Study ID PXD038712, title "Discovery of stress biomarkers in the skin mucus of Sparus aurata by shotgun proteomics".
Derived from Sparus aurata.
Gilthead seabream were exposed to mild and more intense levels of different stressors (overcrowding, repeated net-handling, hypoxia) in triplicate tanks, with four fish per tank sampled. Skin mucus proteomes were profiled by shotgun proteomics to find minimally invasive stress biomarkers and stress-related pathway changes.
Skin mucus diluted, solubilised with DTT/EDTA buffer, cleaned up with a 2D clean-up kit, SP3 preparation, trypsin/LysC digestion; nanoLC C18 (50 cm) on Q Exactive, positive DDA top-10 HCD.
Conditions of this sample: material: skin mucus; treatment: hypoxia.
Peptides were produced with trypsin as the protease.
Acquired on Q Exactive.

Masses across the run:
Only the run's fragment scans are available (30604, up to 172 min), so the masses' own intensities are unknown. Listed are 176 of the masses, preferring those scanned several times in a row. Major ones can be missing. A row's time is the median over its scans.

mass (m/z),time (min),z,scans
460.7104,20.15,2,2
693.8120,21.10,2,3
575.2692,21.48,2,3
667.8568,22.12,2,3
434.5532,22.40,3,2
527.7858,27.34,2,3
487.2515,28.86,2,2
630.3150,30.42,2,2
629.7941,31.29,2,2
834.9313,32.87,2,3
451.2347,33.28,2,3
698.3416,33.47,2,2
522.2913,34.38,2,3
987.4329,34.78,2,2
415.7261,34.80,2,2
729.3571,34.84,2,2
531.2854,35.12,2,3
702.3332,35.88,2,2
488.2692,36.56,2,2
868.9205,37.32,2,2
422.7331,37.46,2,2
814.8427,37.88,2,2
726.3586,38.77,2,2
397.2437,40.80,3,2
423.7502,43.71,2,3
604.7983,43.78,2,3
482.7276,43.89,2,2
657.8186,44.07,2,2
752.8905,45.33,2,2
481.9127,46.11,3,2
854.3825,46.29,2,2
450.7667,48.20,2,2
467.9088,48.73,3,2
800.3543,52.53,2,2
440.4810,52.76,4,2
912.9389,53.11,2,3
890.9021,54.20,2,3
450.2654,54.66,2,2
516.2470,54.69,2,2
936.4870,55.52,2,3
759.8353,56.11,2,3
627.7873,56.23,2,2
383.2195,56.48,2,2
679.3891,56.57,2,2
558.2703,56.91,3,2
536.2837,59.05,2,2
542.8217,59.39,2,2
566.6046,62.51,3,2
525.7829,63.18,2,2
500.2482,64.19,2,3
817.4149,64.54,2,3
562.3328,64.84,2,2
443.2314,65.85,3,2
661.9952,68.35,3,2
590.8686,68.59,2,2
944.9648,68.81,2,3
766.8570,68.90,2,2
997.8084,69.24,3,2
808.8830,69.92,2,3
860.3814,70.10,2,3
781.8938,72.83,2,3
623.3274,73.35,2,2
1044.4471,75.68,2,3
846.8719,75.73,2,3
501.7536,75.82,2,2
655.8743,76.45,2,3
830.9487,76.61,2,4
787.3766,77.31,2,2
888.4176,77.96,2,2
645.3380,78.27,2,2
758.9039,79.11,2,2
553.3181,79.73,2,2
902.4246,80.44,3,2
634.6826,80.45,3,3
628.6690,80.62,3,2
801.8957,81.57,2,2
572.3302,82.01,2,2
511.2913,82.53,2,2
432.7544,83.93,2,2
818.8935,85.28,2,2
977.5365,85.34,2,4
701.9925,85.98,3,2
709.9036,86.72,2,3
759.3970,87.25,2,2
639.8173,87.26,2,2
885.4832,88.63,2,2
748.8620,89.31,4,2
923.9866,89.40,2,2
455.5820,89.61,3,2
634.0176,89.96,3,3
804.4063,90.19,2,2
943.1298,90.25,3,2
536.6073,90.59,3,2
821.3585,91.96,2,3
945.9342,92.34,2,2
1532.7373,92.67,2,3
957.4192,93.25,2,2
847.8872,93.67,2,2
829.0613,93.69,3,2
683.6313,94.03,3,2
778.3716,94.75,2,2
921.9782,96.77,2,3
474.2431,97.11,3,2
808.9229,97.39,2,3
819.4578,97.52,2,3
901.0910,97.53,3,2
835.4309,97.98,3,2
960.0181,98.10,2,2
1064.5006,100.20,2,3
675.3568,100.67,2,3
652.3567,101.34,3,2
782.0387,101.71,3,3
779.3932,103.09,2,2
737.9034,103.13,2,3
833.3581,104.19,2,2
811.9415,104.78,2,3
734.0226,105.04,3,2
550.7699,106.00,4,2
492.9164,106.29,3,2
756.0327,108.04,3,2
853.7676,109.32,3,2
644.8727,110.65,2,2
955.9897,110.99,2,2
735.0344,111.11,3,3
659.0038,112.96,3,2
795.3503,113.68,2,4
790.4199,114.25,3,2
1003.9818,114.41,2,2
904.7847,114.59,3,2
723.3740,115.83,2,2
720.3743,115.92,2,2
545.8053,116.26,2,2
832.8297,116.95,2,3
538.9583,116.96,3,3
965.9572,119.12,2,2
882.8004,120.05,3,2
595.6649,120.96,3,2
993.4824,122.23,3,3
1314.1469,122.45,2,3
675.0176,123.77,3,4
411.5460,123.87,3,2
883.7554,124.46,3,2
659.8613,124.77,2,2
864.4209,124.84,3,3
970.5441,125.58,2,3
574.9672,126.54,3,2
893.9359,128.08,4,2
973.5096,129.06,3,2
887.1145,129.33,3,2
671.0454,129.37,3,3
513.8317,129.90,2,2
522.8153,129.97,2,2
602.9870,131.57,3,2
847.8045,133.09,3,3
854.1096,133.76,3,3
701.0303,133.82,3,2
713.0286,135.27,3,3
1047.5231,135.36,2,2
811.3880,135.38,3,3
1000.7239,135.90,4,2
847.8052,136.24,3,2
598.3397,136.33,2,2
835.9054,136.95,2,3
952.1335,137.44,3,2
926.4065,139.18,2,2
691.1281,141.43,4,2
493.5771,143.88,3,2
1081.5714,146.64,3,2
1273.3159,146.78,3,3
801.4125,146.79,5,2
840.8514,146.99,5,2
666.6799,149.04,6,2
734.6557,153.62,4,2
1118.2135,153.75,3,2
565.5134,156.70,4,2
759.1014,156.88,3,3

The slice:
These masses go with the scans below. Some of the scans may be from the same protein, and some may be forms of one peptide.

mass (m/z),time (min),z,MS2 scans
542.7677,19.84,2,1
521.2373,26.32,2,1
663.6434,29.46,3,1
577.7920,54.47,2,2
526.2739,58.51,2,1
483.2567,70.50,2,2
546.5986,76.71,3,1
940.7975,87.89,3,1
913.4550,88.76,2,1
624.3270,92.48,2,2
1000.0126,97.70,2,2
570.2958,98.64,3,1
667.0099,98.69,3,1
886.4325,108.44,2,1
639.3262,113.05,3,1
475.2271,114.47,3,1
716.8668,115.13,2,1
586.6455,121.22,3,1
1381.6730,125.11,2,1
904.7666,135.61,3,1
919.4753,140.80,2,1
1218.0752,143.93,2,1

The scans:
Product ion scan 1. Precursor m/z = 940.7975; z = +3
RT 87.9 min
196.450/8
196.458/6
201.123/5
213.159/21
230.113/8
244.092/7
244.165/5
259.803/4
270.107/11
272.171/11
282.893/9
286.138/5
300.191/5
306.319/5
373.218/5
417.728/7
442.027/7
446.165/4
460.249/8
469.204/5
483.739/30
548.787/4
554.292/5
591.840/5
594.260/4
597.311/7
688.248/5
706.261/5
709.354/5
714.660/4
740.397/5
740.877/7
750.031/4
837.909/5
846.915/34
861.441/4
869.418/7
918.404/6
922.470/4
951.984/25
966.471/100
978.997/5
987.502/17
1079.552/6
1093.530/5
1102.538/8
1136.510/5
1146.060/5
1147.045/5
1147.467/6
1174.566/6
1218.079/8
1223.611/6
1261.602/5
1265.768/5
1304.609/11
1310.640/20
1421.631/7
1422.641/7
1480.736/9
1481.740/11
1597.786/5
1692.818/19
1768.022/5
Proposed peptides: {"VISSSGSGGDAPLPDGLSGSLPGSQHSTPR": "99%"}
From: Membrane-associated guanylate kinase, WW and PDZ domain-containing protein 1 (MAGI1, A0A671UNR1)
Annotated peaks: y9 at 966.471, y17^2+ at 846.915, y9^2+ at 483.739, y19^2+ at 951.984, b2 at 213.159, y13 at 1310.640, y17 at 1692.818, y20^2+ at 987.502, y28^2+ at 1304.609, y15 iso1 at 1481.740, y2 at 272.171, internal PDG at 270.107, y15 at 1480.736, y4 at 460.249, y15^2+ at 740.877, internal GDA at 244.092, y8 at 869.418, y5 at 597.311, y12 at 1223.611, y10 at 1079.552, y17-H2O^2+ at 837.909, y20-NH3^2+ at 978.997, y3 at 373.218, b3 at 300.191, internal DGL at 286.138, y23-NH3^2+ at 1093.530, internal IS at 201.123, internal PGSQHS at 594.260

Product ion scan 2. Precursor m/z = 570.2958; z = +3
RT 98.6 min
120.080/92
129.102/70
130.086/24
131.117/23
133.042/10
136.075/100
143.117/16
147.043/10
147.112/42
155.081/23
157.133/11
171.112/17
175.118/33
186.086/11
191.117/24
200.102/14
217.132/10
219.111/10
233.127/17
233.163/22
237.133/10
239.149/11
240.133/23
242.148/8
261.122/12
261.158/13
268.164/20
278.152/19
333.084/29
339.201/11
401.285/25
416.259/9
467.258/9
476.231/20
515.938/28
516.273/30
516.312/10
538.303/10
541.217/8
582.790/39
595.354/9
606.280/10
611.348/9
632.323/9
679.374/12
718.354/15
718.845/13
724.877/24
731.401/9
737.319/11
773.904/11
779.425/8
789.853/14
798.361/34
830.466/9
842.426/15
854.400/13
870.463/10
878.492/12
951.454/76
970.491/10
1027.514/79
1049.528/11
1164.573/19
Proposed peptides: {"YPGLAQKPGGSDFLMK": "90%"}
From: Alpha-endosulfine (ENSA, A0A671VI37)
Annotated peaks: Imm-Y at 136.075, Imm-F at 120.080, y9 at 951.454, y1-H2O at 129.102, y1 at 147.112, y15^3+ iso1 at 516.273, y15^3+ at 515.938, y1-NH3 at 130.086, y14^2+ at 724.877, y9^2+ at 476.231, internal PGL at 268.164, y2 at 278.152, a2 at 233.127, y8 at 854.400, b2 at 261.122, internal PGLA at 339.201, y4 at 538.303, internal PGLAQK at 595.354, internal PGLAQ at 467.258, internal GLA at 242.148
Probable co-eluting peptide: IC(+57.02)GDVHGQYYDLLR [z=3] - y1 at 175.118, y3 at 401.285, y4 at 516.312, y5 at 679.374, y7 at 970.491, y8 at 1027.514, y9 at 1164.573

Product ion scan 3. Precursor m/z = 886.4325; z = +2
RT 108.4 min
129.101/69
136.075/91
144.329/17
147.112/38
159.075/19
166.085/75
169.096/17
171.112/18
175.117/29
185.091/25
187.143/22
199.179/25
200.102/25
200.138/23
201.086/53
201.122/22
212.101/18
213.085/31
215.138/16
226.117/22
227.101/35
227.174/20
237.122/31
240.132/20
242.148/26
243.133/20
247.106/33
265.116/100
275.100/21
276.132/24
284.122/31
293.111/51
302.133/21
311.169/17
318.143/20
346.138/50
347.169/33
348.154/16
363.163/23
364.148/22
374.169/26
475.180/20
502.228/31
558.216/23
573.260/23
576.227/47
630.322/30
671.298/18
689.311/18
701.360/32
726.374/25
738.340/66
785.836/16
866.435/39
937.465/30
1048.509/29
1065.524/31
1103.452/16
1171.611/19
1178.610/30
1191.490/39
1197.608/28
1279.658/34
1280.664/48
Proposed peptides: {"EYAETLQAKPEFQAF": "99%"}
From: Apolipoprotein A-II (apoa2, A0A671WM58)
Annotated peaks: a2 at 265.116, Imm-Y at 136.075, y1 at 166.085, y6 at 738.340, internal AE at 201.086, b2 at 293.111, b3-H2O at 346.138, y11 iso1 at 1280.664, b5-H2O at 576.227, y7 at 866.435, internal PE at 227.101, y11 at 1279.658, y3-H2O at 347.169, internal AET-H2O at 284.122, y9 at 1065.524, y2 at 237.122, internal PEFQ at 502.228, y10 at 1178.610, y8 at 937.465, y9-NH3 at 1048.509, internal LQ at 242.148, internal PEF at 374.169, internal QA at 200.102, internal FQ at 276.132, internal AK at 200.138, internal PEFQA at 573.260, internal TL-CO at 187.143, b3 at 364.148, b2-H2O at 275.100, internal AET at 302.133, b4-H2O at 475.180, b6-H2O at 689.311, internal TL at 215.138, y3-NH3 at 348.154

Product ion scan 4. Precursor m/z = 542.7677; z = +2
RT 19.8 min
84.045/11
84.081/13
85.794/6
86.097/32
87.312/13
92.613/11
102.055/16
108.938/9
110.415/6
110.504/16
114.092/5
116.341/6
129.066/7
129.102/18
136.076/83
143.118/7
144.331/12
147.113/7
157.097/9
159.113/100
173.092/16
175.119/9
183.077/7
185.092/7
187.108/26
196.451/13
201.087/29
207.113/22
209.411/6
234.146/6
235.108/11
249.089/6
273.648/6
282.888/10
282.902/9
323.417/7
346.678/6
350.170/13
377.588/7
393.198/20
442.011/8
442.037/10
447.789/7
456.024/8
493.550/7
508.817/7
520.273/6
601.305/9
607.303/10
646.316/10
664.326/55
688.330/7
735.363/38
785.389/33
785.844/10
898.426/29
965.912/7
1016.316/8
Proposed peptides: {"SVYAGSGGTGTK": "99%"}
From: Keratin 15 (krt94, A0A671TYG0) (or a close relative)
Annotated peaks: a2 at 159.113, Imm-Y at 136.076, y8 at 664.326, y9 at 735.363, y10 at 898.426, b2 at 187.108, internal YA-CO at 207.113, y1-H2O at 129.102, b3 at 350.170, Imm-K-NH3 at 84.081, internal YA at 235.108, y8-H2O at 646.316, y7 at 607.303, y1 at 147.113, internal AG at 129.066, y6 at 520.273

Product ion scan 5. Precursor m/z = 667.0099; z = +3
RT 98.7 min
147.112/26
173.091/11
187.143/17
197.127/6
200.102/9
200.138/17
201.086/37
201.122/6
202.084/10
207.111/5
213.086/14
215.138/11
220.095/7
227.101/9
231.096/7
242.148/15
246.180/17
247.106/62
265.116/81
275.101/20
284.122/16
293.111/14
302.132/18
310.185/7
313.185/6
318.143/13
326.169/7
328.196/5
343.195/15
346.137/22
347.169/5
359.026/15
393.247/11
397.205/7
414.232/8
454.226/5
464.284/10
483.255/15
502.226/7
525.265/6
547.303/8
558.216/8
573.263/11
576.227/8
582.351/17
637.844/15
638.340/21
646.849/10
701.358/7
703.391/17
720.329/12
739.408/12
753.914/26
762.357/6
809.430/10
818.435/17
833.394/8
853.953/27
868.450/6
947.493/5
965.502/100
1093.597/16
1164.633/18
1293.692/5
Relative to scan 3, the neutral mass is about 227.16 Da heavier. Shared peaks include that scan's b2. Shifted by that mass: that scan's y1 to 393.247 (y3 here), y2 to 464.284 (y4 here), y6 to 965.502 (y8 here), y7 to 1093.597 (y9 here), y8 to 1164.633 (y10 here).
Proposed peptides: {"EYAETLQAKPEFQAFVK": "99%"}
From: Apolipoprotein A-II (apoa2, A0A671WM58)
Annotated peaks: y8 at 965.502, a2 at 265.116, internal AE at 201.086, y15^2+ at 853.953, y13^2+ at 753.914, y1 at 147.112, b3-H2O at 346.137, y11-NH3^2+ at 638.340, b2-H2O at 275.101, y10 at 1164.633, internal AET at 302.132, y12^2+ at 703.391, internal TL-CO at 187.143, y14^2+ at 818.435, internal AK at 200.138, y2 at 246.180, y9 at 1093.597, internal AET-H2O at 284.122, y8^2+ at 483.255, internal LQ at 242.148, internal TLQ at 343.195, y11-H2O^2+ at 637.844, b2 at 293.111, internal ET-H2O at 213.086, y6 at 739.408, internal PEFQAF at 720.329, internal TL at 215.138, y3 at 393.247, internal AE-CO at 173.091, internal PEFQA at 573.263, y14-H2O^2+ at 809.430, y11^2+ at 646.849, y4 at 464.284, internal QA at 200.102, internal PE at 227.101, y9^2+ at 547.303, internal TLQA at 414.232, b5-H2O at 576.227, internal PEFQ at 502.226, internal ET at 231.096, internal LQA at 313.185, y7 at 868.450, y3^2+ at 197.127, internal QAK at 328.196, y8-H2O at 947.493, internal FQA at 347.169

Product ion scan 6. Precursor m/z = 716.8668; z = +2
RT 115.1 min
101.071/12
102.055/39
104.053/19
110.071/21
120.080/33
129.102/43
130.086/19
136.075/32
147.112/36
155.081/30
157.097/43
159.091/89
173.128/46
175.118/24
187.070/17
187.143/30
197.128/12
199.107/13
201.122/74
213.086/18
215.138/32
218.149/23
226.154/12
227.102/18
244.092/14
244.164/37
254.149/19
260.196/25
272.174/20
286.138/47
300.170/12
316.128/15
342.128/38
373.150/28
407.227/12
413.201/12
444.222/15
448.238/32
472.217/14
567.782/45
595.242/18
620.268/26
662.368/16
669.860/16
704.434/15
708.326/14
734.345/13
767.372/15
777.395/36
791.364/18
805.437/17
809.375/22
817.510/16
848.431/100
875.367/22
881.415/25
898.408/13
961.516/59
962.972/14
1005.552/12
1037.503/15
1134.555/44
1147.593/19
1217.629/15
Proposed peptides: {"VGEWLADTITEAK": "99%"}
From: Apolipoprotein A-II (apoa2, A0A671WM58)
Annotated peaks: y8 at 848.431, Imm-W at 159.091, y2-NH3 at 201.122, y9 at 961.516, b3 at 286.138, a2 at 129.102, b2 at 157.097, Imm-E at 102.055, y7 at 777.395, y1 at 147.112, y4 at 448.238, internal GEW at 373.150, y2 at 218.149, y10 at 1147.593, y1-NH3 at 130.086, y6 at 662.368, a4 at 444.222, b4 at 472.217

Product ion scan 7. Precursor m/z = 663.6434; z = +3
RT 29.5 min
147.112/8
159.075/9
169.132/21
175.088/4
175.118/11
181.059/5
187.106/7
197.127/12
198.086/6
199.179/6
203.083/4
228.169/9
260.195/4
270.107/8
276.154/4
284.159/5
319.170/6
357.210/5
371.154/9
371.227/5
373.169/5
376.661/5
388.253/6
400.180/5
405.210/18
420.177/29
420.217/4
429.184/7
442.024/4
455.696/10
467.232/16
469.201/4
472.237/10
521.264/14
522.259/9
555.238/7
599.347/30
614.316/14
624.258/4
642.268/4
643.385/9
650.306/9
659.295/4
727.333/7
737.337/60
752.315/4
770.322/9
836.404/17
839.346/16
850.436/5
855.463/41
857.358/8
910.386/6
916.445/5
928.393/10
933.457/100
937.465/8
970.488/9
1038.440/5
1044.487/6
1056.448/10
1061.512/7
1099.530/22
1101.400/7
Proposed peptides: {"TPGDPSSQSAQPVSETTGSR": "98%"}
From: Serrate, RNA effector molecule (SRRT, A0A671VFC3)
Annotated peaks: y9 at 933.457, y7 at 737.337, internal PV-CO at 169.132, y8 at 836.404, b9-H2O at 839.346, y9^2+ at 467.232, y5 at 521.264, internal PV at 197.127, y1 at 175.118, b10 at 928.393, b11 at 1056.448, y6 at 650.306, y10-H2O^2+ at 522.259, b8 at 770.322, b4 at 371.154, internal SA at 159.075, b9 at 857.358, internal PGD at 270.107, internal VS at 187.106, b6 at 555.238, y10 at 1061.512, y10-NH3 at 1044.487, y3 at 319.170, b10-H2O at 910.386, internal PVS at 284.159, internal PSSQ at 400.180, b11-H2O at 1038.440, b8-H2O at 752.315, b7-H2O at 624.258, y4 at 420.217, b7 at 642.268
Probable co-eluting peptide: VKEDPDGVIAQR [z=2] - b2 at 228.169, b3 at 357.210, b4 at 472.237, y6 at 643.385, y8 at 855.463, y9 at 970.488, y10 at 1099.530

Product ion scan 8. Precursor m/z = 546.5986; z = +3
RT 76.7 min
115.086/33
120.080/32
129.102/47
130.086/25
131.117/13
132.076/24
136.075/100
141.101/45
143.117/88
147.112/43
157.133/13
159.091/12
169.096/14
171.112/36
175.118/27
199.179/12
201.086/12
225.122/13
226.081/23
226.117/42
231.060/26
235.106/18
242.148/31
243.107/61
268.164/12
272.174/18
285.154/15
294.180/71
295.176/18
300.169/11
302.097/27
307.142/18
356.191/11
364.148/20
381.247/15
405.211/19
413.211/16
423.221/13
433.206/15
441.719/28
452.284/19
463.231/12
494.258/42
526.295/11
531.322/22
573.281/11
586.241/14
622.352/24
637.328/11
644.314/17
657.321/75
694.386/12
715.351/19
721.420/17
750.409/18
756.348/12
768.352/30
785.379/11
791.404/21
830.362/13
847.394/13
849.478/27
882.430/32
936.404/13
Proposed peptides: {"AVNQLDDPQYAEFK": "99%"}
From: Apolipoprotein A-I (apoa1, O42175)
Annotated peaks: Imm-Y at 136.075, a2 at 143.117, y5 at 657.321, y2 at 294.180, internal NQ at 243.107, y1-H2O at 129.102, y1 at 147.112, internal PQ at 226.117, y4 at 494.258, b2 at 171.112, y7 at 882.430, Imm-F at 120.080, internal QL at 242.148, y6-NH3 at 768.352, y7^2+ at 441.719, internal DD at 231.060, y1-NH3 at 130.086, internal YAE at 364.148, y3-H2O at 405.211, internal YA at 235.106, b4 at 413.211, y7-NH3^2+ at 433.206, b3 at 285.154, y3 at 423.221, b7 at 756.348, internal AE at 201.086, y6 at 785.379, internal NQL at 356.191, b5 at 526.295

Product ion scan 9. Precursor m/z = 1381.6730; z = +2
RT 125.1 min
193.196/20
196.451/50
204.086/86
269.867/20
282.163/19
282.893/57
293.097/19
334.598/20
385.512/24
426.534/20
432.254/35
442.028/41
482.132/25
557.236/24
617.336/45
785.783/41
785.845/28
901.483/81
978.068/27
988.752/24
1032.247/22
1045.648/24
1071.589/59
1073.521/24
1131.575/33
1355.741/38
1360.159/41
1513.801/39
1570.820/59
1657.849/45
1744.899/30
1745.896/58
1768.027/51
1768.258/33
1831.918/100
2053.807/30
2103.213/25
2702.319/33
Proposed peptides: {"TSTSYSFRSSSGGTGGGIGLGGGLGGAGTVR via the M+1 peak": "90%"}
From: Keratin 15 (krt94, A0A671TYG0) (or a close relative)
Annotated peaks: y23 at 1831.918, y11 at 901.483, y13 at 1071.589, y20 at 1570.820, y22 iso1 at 1745.896, y21 at 1657.849, y7 at 617.336, y19 at 1513.801, y17 at 1355.741, y4 at 432.254, y22 at 1744.899

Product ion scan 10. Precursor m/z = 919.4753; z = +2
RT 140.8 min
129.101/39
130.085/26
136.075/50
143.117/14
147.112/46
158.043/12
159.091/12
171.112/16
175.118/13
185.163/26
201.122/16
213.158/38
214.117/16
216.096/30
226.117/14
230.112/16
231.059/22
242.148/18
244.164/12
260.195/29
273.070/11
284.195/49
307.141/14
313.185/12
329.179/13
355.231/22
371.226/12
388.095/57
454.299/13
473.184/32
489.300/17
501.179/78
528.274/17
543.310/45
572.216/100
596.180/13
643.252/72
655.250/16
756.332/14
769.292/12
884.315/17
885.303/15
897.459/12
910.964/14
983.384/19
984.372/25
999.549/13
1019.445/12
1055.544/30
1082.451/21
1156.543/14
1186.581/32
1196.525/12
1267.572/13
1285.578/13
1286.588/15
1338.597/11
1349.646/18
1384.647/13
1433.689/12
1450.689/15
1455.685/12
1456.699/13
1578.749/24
Proposed peptides: {"TNLAQRIEEMYTQIK": "99%"}
From: Apolipoprotein A-I (apoa1, O42175)
Annotated peaks: Imm-Y at 136.075, y1 at 147.112, y1-H2O at 129.101, b10 at 1186.581, b2 at 216.096, b9 at 1055.544, y2 at 260.195, y1-NH3 at 130.085, b13 at 1578.749, b11 at 1349.646, b5 at 528.274, y4 at 489.300, b12 at 1450.689, precursor-NH3^2+ at 910.964, b3 at 329.179, internal LAQ at 313.185, y3-NH3 at 371.226

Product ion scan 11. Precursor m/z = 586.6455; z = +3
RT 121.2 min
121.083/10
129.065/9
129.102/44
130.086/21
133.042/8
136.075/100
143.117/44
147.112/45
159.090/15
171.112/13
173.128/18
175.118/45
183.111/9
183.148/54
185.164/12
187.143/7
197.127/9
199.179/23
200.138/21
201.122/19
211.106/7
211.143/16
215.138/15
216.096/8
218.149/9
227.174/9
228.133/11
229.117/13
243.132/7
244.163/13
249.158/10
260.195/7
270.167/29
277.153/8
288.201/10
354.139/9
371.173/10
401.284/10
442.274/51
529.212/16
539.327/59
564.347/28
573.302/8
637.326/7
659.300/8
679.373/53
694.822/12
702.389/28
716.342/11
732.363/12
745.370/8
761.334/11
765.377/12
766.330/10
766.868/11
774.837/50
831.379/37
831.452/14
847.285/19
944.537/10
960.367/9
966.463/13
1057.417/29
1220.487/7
Proposed peptides: {"GLDTHITNNLDYLIR": "99%"}
From: Tubulin tyrosine ligase-like family, member 12 (TTLL12, A0A671VTM9)
Annotated peaks: Imm-Y at 136.075, y5 at 679.373, y1 at 175.118, a2 at 143.117, y4 at 564.347, b9 at 966.463, b2 at 171.112, y3 at 401.284, y2 at 288.201, internal DTH at 354.139, b6 at 637.326

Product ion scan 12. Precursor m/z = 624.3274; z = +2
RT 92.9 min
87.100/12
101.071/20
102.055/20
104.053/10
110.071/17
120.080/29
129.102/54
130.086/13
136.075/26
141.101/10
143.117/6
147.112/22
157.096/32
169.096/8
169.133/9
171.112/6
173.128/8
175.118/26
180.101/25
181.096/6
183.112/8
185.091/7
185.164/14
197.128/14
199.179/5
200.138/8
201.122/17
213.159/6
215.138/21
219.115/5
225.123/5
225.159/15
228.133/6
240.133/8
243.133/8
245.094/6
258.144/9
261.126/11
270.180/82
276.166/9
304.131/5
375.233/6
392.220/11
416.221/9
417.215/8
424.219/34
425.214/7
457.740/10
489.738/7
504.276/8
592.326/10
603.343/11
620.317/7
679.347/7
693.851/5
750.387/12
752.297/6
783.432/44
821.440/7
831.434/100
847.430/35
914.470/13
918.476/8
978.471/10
Proposed peptides: {"GVLMPM(+15.99)VETVR": "50%", "GVLM(+15.99)PMVETVR": "45%"}
From: a variant or close relative of Apolipoprotein A-I (apoa1, O42175)
Annotated peaks (first sequence): b3 at 270.180, a2 at 129.102, y7-CH4SO at 783.432, y7 at 847.430, y7^2+ at 424.219, b2 at 157.096, y1 at 175.118, Imm-E at 102.055, y8-CH4SO at 914.470, y7-CH4SO^2+ at 392.220, y5 at 603.343, Imm-M at 104.053, y8-CH4SO^2+ at 457.740, y8 at 978.471, precursor-CH4SO^2+ at 592.326, y4 at 504.276, y8^2+ at 489.738, y3 at 375.233

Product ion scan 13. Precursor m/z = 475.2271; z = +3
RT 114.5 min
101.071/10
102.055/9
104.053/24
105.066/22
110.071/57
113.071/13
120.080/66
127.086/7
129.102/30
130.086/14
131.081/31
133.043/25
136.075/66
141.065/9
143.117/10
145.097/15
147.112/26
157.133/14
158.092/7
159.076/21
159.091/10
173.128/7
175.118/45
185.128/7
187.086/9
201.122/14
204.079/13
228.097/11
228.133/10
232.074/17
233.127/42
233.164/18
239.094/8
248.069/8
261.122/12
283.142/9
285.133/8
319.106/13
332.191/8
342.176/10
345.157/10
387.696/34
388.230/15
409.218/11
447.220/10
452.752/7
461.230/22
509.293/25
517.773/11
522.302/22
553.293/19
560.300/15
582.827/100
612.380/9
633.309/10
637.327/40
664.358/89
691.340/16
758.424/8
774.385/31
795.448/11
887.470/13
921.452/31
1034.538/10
Proposed peptides: {"ASC(+57.02)ALFHDIFSR": "90%"}
From: Multiple inositol polyphosphate phosphatase 1 (LOC115596477, A0A671WVJ6)
Annotated peaks: Imm-F at 120.080, Imm-H at 110.071, y1 at 175.118, y5 at 637.327, y6^2+ at 387.696, y7 at 921.452, a2 at 131.081, y6 at 774.385, Imm-C(cam) at 133.043, y7^2+ at 461.230, y4 at 522.302, b2 at 159.076, y9^2+ at 553.293, b3 at 319.106, y3 at 409.218, y8^2+ at 517.773, internal C(+57.02)AL at 345.157, y10^2+ at 633.309, y8 at 1034.538, b2-H2O at 141.065, y1-NH3 at 158.092

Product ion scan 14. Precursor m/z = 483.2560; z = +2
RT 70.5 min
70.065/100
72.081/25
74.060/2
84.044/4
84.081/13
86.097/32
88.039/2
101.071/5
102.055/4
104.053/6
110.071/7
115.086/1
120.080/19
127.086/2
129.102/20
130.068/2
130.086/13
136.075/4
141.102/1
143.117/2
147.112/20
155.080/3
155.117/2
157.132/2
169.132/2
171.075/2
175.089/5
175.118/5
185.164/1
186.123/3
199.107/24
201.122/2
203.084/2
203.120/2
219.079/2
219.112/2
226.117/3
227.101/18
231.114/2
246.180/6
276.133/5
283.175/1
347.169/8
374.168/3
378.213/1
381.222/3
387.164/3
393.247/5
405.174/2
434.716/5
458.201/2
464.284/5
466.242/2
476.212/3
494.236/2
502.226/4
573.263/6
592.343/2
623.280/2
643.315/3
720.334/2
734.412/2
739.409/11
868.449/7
Against scan 5, this peptide measures about 1033.51 Da lighter. The peaks in common include scan 5's y1, y2, y3, y4, y6 and y7.
Proposed peptides: {"PEFQAFVK": "99%"}
From: Apolipoprotein A-II (apoa2, A0A671WM58)
Annotated peaks: Imm-P at 70.065, Imm-V at 72.081, a2 at 199.107, y1-H2O at 129.102, y1 at 147.112, Imm-F at 120.080, b2 at 227.101, Imm-K-NH3 at 84.081, y1-NH3 at 130.086, y6 at 739.409, internal FQA at 347.169, y7 at 868.449, y2 at 246.180, b5 at 573.263, y4 at 464.284, internal FQ at 276.133, Imm-Q at 101.071, y3 at 393.247, Imm-E-H2O at 84.044, b4 at 502.226, Imm-E at 102.055, b3 at 374.168, internal EFQ-H2O at 387.164, internal EFQA at 476.212, internal FQAF at 494.236, y5 at 592.343, internal EFQ at 405.174, internal AF at 219.112, b6 at 720.334

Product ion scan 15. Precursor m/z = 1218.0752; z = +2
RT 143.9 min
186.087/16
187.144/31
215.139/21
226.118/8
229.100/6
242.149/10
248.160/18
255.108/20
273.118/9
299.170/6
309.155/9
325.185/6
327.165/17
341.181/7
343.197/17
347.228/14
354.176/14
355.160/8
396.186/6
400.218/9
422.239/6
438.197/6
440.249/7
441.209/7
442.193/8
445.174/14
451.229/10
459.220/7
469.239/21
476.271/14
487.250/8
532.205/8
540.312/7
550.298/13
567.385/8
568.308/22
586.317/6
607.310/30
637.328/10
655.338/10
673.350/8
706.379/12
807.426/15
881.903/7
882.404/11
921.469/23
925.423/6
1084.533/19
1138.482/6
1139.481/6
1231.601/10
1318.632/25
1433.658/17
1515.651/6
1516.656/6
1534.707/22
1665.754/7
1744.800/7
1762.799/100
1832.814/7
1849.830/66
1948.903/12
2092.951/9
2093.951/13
Proposed peptides: {"TLQGSVSPMTDSFYNTVMEVTK": "99%"}
From: Apolipoprotein A-I (apoa1, O42175)
Annotated peaks: y15 at 1762.799, y16 at 1849.830, a2 at 187.144, y5 at 607.310, y11 at 1318.632, y8 at 921.469, y13 at 1534.707, b6-H2O at 568.308, b2 at 215.139, b5-H2O at 469.239, internal QGS-H2O at 255.108, y9 at 1084.533, y2 at 248.160, y12 at 1433.658, b3 at 343.197, internal QG at 186.087, y7 at 807.426, y3 at 347.228, y4 at 476.271, internal PMTD at 445.174, y19 iso1 at 2093.951, y6 at 706.379, y17 at 1948.903, y15^2+ iso1 at 882.404, b7-H2O at 655.338, y10 at 1231.601, internal LQ at 242.149, b4 at 400.218, internal QGS at 273.118, y19 at 2092.951, b7 at 673.350, b5 at 487.250, internal PMTDS at 532.205, y15-H2O at 1744.800, y16-NH3 at 1832.814, y14 at 1665.754, y15^2+ at 881.903, internal LQG at 299.170, b3-H2O at 325.185, y16^2+ at 925.423, internal PM at 229.100, b6 at 586.317

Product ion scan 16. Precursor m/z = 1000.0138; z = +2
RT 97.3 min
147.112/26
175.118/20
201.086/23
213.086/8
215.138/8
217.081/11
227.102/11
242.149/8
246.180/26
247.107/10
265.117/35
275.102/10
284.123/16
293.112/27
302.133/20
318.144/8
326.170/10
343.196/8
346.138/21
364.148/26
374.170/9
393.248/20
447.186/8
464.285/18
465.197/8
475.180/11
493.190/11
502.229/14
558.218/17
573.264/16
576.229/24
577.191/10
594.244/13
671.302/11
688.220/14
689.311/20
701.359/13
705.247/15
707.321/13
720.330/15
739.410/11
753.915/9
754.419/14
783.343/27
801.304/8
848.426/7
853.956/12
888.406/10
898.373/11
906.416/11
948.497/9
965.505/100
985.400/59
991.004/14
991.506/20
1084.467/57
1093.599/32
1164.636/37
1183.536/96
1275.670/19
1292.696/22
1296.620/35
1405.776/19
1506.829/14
The same neutral mass as scan 5, at another charge. Recurring here: scan 5's y3, y4, y6, y8, y9, y10, y13^2+ and y15^2+.
Proposed peptides: {"EYAETLQAKPEFQAFVK": "99%"}
From: Apolipoprotein A-II (apoa2, A0A671WM58)
Annotated peaks: y8 at 965.505, y10 at 1164.636, a2 at 265.117, y9 at 1093.599, b2 at 293.112, y2 at 246.180, y1 at 147.112, b3 at 364.148, b5-H2O at 576.229, internal AE at 201.086, y11 at 1292.696, b3-H2O at 346.138, b6-H2O at 689.311, precursor-H2O^2+ iso1 at 991.506, internal AET at 302.133, y3 at 393.248, y12 at 1405.776, y11-NH3 at 1275.670, y4 at 464.285, internal PEFQA at 573.264, internal AET-H2O at 284.123, internal PEFQAF at 720.330, y13 at 1506.829, precursor-H2O^2+ at 991.004, internal PEFQ at 502.229, y13^2+ iso1 at 754.419, b6 at 707.321, b5 at 594.244, y15^2+ at 853.956, b4 at 493.190, y6 at 739.410, b4-H2O at 475.180, internal PE at 227.102, b8 at 906.416, b2-H2O at 275.102, b8-H2O at 888.406, y13^2+ at 753.915, internal PEF at 374.170, internal TLQ at 343.196, a4 at 465.197, internal LQ at 242.149, internal TL at 215.138
Probable co-eluting peptide: TDMDNQIVVSDYAQMDR [z=2] - y1 at 175.118, b2 at 217.081, b5 at 577.191, b6 at 705.247, y6 at 783.343, y7 at 898.373, y8 at 985.400, y9 at 1084.467, y10 at 1183.536, y11 at 1296.620

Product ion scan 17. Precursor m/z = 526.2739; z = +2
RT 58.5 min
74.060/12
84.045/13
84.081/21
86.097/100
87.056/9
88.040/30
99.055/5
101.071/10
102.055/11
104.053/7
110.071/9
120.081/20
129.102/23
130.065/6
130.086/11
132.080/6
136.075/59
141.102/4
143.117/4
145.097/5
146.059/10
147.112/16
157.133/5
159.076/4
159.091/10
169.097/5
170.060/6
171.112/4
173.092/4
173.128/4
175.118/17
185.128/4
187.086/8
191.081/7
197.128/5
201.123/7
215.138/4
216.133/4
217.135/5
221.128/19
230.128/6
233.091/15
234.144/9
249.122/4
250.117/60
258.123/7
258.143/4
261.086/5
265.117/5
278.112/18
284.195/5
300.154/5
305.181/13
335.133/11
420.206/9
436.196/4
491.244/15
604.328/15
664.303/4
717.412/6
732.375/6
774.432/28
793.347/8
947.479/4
Proposed peptides: {"NYGLLADASK": "99%"}
From: Apoptosis inhibitor 5 (API5, A0A671XXL9)
Annotated peaks: Imm-L/I at 86.097, a2 at 250.117, Imm-Y at 136.075, Imm-D at 88.040, y8 at 774.432, y1-H2O at 129.102, Imm-K-NH3 at 84.081, b2 at 278.112, y1 at 147.112, y6 at 604.328, y5 at 491.244, y3 at 305.181, y1-NH3 at 130.086, b3 at 335.133, a1 at 87.056, y2 at 234.144, y4 at 420.206, y7 at 717.412, b2-NH3 at 261.086, internal LAD at 300.154, internal GLL at 284.195, internal LA-CO at 157.133, internal GL-CO at 143.117, internal GL at 171.112, y2-H2O at 216.133, internal AS at 159.076, internal LA at 185.128

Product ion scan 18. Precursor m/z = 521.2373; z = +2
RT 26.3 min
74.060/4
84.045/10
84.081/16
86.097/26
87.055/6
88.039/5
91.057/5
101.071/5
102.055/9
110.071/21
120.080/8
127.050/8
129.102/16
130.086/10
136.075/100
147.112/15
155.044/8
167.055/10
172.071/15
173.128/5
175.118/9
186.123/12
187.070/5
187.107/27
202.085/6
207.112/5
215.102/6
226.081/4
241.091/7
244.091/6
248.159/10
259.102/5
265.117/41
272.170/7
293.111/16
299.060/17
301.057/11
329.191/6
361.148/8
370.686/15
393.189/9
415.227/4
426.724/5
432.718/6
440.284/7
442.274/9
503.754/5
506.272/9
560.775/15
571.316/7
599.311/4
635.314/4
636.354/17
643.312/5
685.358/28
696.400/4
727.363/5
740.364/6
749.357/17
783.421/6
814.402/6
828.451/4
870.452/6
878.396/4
Proposed peptides: {"YENELAM(+15.99)R": "95%"}
From: Keratin 15 (krt94, A0A671TYG0) (or a close relative)
Annotated peaks: Imm-Y at 136.075, a2 at 265.117, y6-CH4SO at 685.358, Imm-L/I at 86.097, y6 at 749.357, b2 at 293.111, Imm-E-H2O at 84.045, y3 at 393.189, y4 at 506.272, y4-CH4SO at 442.274, Imm-E at 102.055, y1 at 175.118, y5-CH4SO at 571.316, Imm-N at 87.055, y3-CH4SO at 329.191, y7-CH4SO at 814.402, y7 at 878.396, y5 at 635.314

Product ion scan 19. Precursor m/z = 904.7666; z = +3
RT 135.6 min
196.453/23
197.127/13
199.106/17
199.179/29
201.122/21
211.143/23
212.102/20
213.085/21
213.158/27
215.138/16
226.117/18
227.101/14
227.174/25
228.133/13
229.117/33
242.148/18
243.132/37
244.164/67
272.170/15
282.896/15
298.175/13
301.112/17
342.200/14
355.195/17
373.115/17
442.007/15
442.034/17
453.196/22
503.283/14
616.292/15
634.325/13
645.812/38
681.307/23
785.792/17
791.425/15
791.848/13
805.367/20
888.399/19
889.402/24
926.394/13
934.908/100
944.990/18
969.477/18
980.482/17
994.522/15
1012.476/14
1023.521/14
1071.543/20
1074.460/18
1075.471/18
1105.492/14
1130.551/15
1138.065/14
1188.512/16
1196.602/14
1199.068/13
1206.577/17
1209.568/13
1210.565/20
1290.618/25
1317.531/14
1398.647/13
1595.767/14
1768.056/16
Proposed peptides: {"LLEFMPLPPEEVENGENSANEEPK": "90%"}
From: Apoptosis inhibitor 5 (API5, A0A671XXL9)
Annotated peaks: y17^2+ at 934.908, y2 at 244.164, a2 at 199.179, b2 at 227.174, internal PPEEVE at 681.307, internal PPEE at 453.196, y8 at 888.399, y10 iso1 at 1075.471, y10 at 1074.460, internal ENG at 301.112, y3-H2O at 355.195, y11 at 1188.512, y5 at 616.292, y20^2+ at 1105.492, b4 at 503.283, y12 at 1317.531, b5 at 634.325, y17-NH3^2+ at 926.394

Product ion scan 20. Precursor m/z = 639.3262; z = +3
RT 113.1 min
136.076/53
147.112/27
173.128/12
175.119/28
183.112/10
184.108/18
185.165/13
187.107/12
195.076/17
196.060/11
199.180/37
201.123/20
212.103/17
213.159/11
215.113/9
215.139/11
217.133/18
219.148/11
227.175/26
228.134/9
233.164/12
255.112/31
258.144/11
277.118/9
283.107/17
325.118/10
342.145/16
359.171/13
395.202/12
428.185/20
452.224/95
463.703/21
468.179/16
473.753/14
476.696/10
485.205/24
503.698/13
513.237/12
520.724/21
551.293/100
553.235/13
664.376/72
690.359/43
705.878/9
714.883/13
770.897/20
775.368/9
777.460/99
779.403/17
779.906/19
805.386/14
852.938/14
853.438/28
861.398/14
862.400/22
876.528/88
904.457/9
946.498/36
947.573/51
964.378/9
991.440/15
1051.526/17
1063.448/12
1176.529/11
Proposed peptides: {"NPFEETNHAVLLVGYGR": "99%"}
From: Dipeptidyl peptidase 1 (CTSC, A0A671UTY8)
Annotated peaks: y5 at 551.293, y7 at 777.460, y4 at 452.224, y8 at 876.528, y6 at 664.376, Imm-Y at 136.076, y9 at 947.573, internal LL-CO at 199.180, y15^2+ iso1 at 853.438, y1 at 175.119, internal LL at 227.175, b8^2+ at 485.205, b9^2+ at 520.724, y14-NH3^2+ at 770.897, y14^2+ iso1 at 779.906, a2 at 184.108, b2 at 212.103, y14^2+ at 779.403, b2-NH3 at 195.076, b3-NH3 at 342.145, y15^2+ at 852.938, b3 at 359.171, internal VL-CO at 185.165, y13^2+ at 714.883, y3 at 395.202, internal VL at 213.159, b8-NH3^2+ at 476.696, y13-H2O^2+ at 705.878, internal FE at 277.118, y2-NH3 at 215.113

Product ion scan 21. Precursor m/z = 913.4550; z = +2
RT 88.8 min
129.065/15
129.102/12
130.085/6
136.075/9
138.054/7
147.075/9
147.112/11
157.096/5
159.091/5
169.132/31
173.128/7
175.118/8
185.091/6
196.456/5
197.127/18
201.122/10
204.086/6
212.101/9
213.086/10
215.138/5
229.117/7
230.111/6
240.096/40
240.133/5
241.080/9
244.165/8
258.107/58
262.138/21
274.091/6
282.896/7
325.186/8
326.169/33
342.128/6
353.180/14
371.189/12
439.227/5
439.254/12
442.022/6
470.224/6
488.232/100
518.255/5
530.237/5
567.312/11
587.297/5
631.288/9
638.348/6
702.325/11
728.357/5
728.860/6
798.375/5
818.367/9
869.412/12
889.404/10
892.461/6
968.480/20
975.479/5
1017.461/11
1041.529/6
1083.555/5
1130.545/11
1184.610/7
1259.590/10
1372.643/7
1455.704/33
Proposed peptides: {"EQLPVEIQAC(+57.02)AVPEDK": "99%"}
From: Tubulin tyrosine ligase-like family, member 12 (TTLL12, A0A671VTM9)
Annotated peaks: y4 at 488.232, b2 at 258.107, b2-H2O at 240.096, y13 at 1455.704, internal PVE at 326.169, internal PV-CO at 169.132, y2 at 262.138, internal PV at 197.127, b3-H2O at 353.180, y1-H2O at 129.102, b3 at 371.189, internal LPVE at 439.254, y9 at 1017.461, y1 at 147.112, b5 at 567.312, y10 at 1130.545, y8 at 889.404, internal VE-CO at 201.122, y11 at 1259.590, b2-NH3 at 241.080, y7 at 818.367, internal VE at 229.117, internal PED at 342.128, y4-H2O at 470.224, y1-NH3 at 130.085, internal PVEIQA at 638.348, a2 at 230.111, y13^2+ iso1 at 728.860, y13^2+ at 728.357, y5 at 587.297

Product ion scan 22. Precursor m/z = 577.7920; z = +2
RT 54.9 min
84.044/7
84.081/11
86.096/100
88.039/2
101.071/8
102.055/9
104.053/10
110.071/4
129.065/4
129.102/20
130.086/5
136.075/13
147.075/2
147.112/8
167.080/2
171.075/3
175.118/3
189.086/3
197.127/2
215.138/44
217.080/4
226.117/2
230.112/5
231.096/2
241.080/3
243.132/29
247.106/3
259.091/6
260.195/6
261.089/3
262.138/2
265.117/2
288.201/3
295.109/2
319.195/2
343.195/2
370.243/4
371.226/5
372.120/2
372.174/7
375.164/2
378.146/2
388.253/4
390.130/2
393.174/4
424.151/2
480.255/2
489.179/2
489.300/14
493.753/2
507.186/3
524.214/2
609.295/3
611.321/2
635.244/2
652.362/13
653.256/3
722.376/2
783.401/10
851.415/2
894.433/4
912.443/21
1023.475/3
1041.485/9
Relative to scan 10, the neutral mass is about 683.37 Da lighter. The peaks in common include that scan's y1, y2 and y4. Shifted by that mass: that scan's b9 to 372.174 (b3 here).
Proposed peptides: {"IEEMYTQIK": "99%"}
From: Apolipoprotein A-I (apoa1, O42175)
Annotated peaks: Imm-L/I at 86.096, a2 at 215.138, b2 at 243.132, y7 at 912.443, y1-H2O at 129.102, y4 at 489.300, y5 at 652.362, Imm-Y at 136.075, Imm-K-NH3 at 84.081, y6 at 783.401, Imm-M at 104.053, Imm-E at 102.055, y8 at 1041.485, y1 at 147.112, Imm-Q at 101.071, b3 at 372.174, Imm-E-H2O at 84.044, internal EE at 259.091, y2 at 260.195, y1-NH3 at 130.086, internal TQ at 230.112, y3-NH3 at 371.226, internal YTQ at 393.174, y3 at 388.253, y3-H2O at 370.243, y7-H2O at 894.433, internal YT-H2O at 247.106, internal EE-H2O at 241.080, internal EM at 261.089, y8-H2O at 1023.475, internal EEM at 390.130, internal MYTQ at 524.214, internal YTQ-H2O at 375.164, internal EMY at 424.151, internal TQI at 343.195, internal EE-CO at 231.096, internal YT at 265.117, internal MY at 295.109, internal EEM-H2O at 372.120

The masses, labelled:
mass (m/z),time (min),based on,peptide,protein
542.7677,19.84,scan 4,SVYAGSGGTGTK,krt94 (or a close relative)
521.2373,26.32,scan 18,YENELAM(+15.99)R,krt94 (or a close relative)
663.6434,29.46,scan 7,TPGDPSSQSAQPVSETTGSR,SRRT
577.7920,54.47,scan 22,IEEMYTQIK,apoa1
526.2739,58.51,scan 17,NYGLLADASK,API5
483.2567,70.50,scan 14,PEFQAFVK,apoa2
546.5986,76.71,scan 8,AVNQLDDPQYAEFK,apoa1
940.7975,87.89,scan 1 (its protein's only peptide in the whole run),VISSSGSGGDAPLPDGLSGSLPGSQHSTPR,MAGI1 (rests on one peptide)
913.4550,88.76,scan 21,EQLPVEIQAC(+57.02)AVPEDK,TTLL12
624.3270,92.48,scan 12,GVLMPM(+15.99)VETVR (site uncertain),a variant or close relative of apoa1
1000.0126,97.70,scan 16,EYAETLQAKPEFQAFVK,apoa2
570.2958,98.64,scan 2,YPGLAQKPGGSDFLMK,ENSA
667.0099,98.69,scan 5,EYAETLQAKPEFQAFVK,apoa2
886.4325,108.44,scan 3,EYAETLQAKPEFQAF,apoa2
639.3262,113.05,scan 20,NPFEETNHAVLLVGYGR,CTSC
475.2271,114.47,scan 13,ASC(+57.02)ALFHDIFSR,Multiple inositol polyphosphate phosphatase 1 (A0A671WVJ6)
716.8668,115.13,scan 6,VGEWLADTITEAK,apoa2
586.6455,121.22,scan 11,GLDTHITNNLDYLIR,TTLL12
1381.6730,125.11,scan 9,TSTSYSFRSSSGGTGGGIGLGGGLGGAGTVR via the M+1 peak,krt94 (or a close relative)
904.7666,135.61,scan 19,LLEFMPLPPEEVENGENSANEEPK,API5
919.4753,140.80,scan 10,TNLAQRIEEMYTQIK,apoa1
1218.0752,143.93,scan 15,TLQGSVSPMTDSFYNTVMEVTK,apoa1

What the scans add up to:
- Scans 3, 5, 6, 14 and 16: 4 peptides of Apolipoprotein A-II (apoa2, A0A671WM58). These scans cover residues 106-122 and 154-166 of its 176 residues.
- Scans 4, 9 and 18: 3 peptides of Keratin 15 (krt94, A0A671TYG0). These scans cover residues 5-35, 41-52 and 203-210 of its 457 residues.
- Scans 8, 10, 12, 15 and 22: 5 peptides of Apolipoprotein A-I (apoa1, O42175) or of its close relatives.
- Scans 11 and 21: 2 peptides of Tubulin tyrosine ligase-like family, member 12 (TTLL12, A0A671VTM9). These scans cover residues 240-255 and 378-392 of its 591 residues.
- Scans 17 and 19: 2 peptides of Apoptosis inhibitor 5 (API5, A0A671XXL9). These scans cover residues 11-20 and 316-339 of its 535 residues.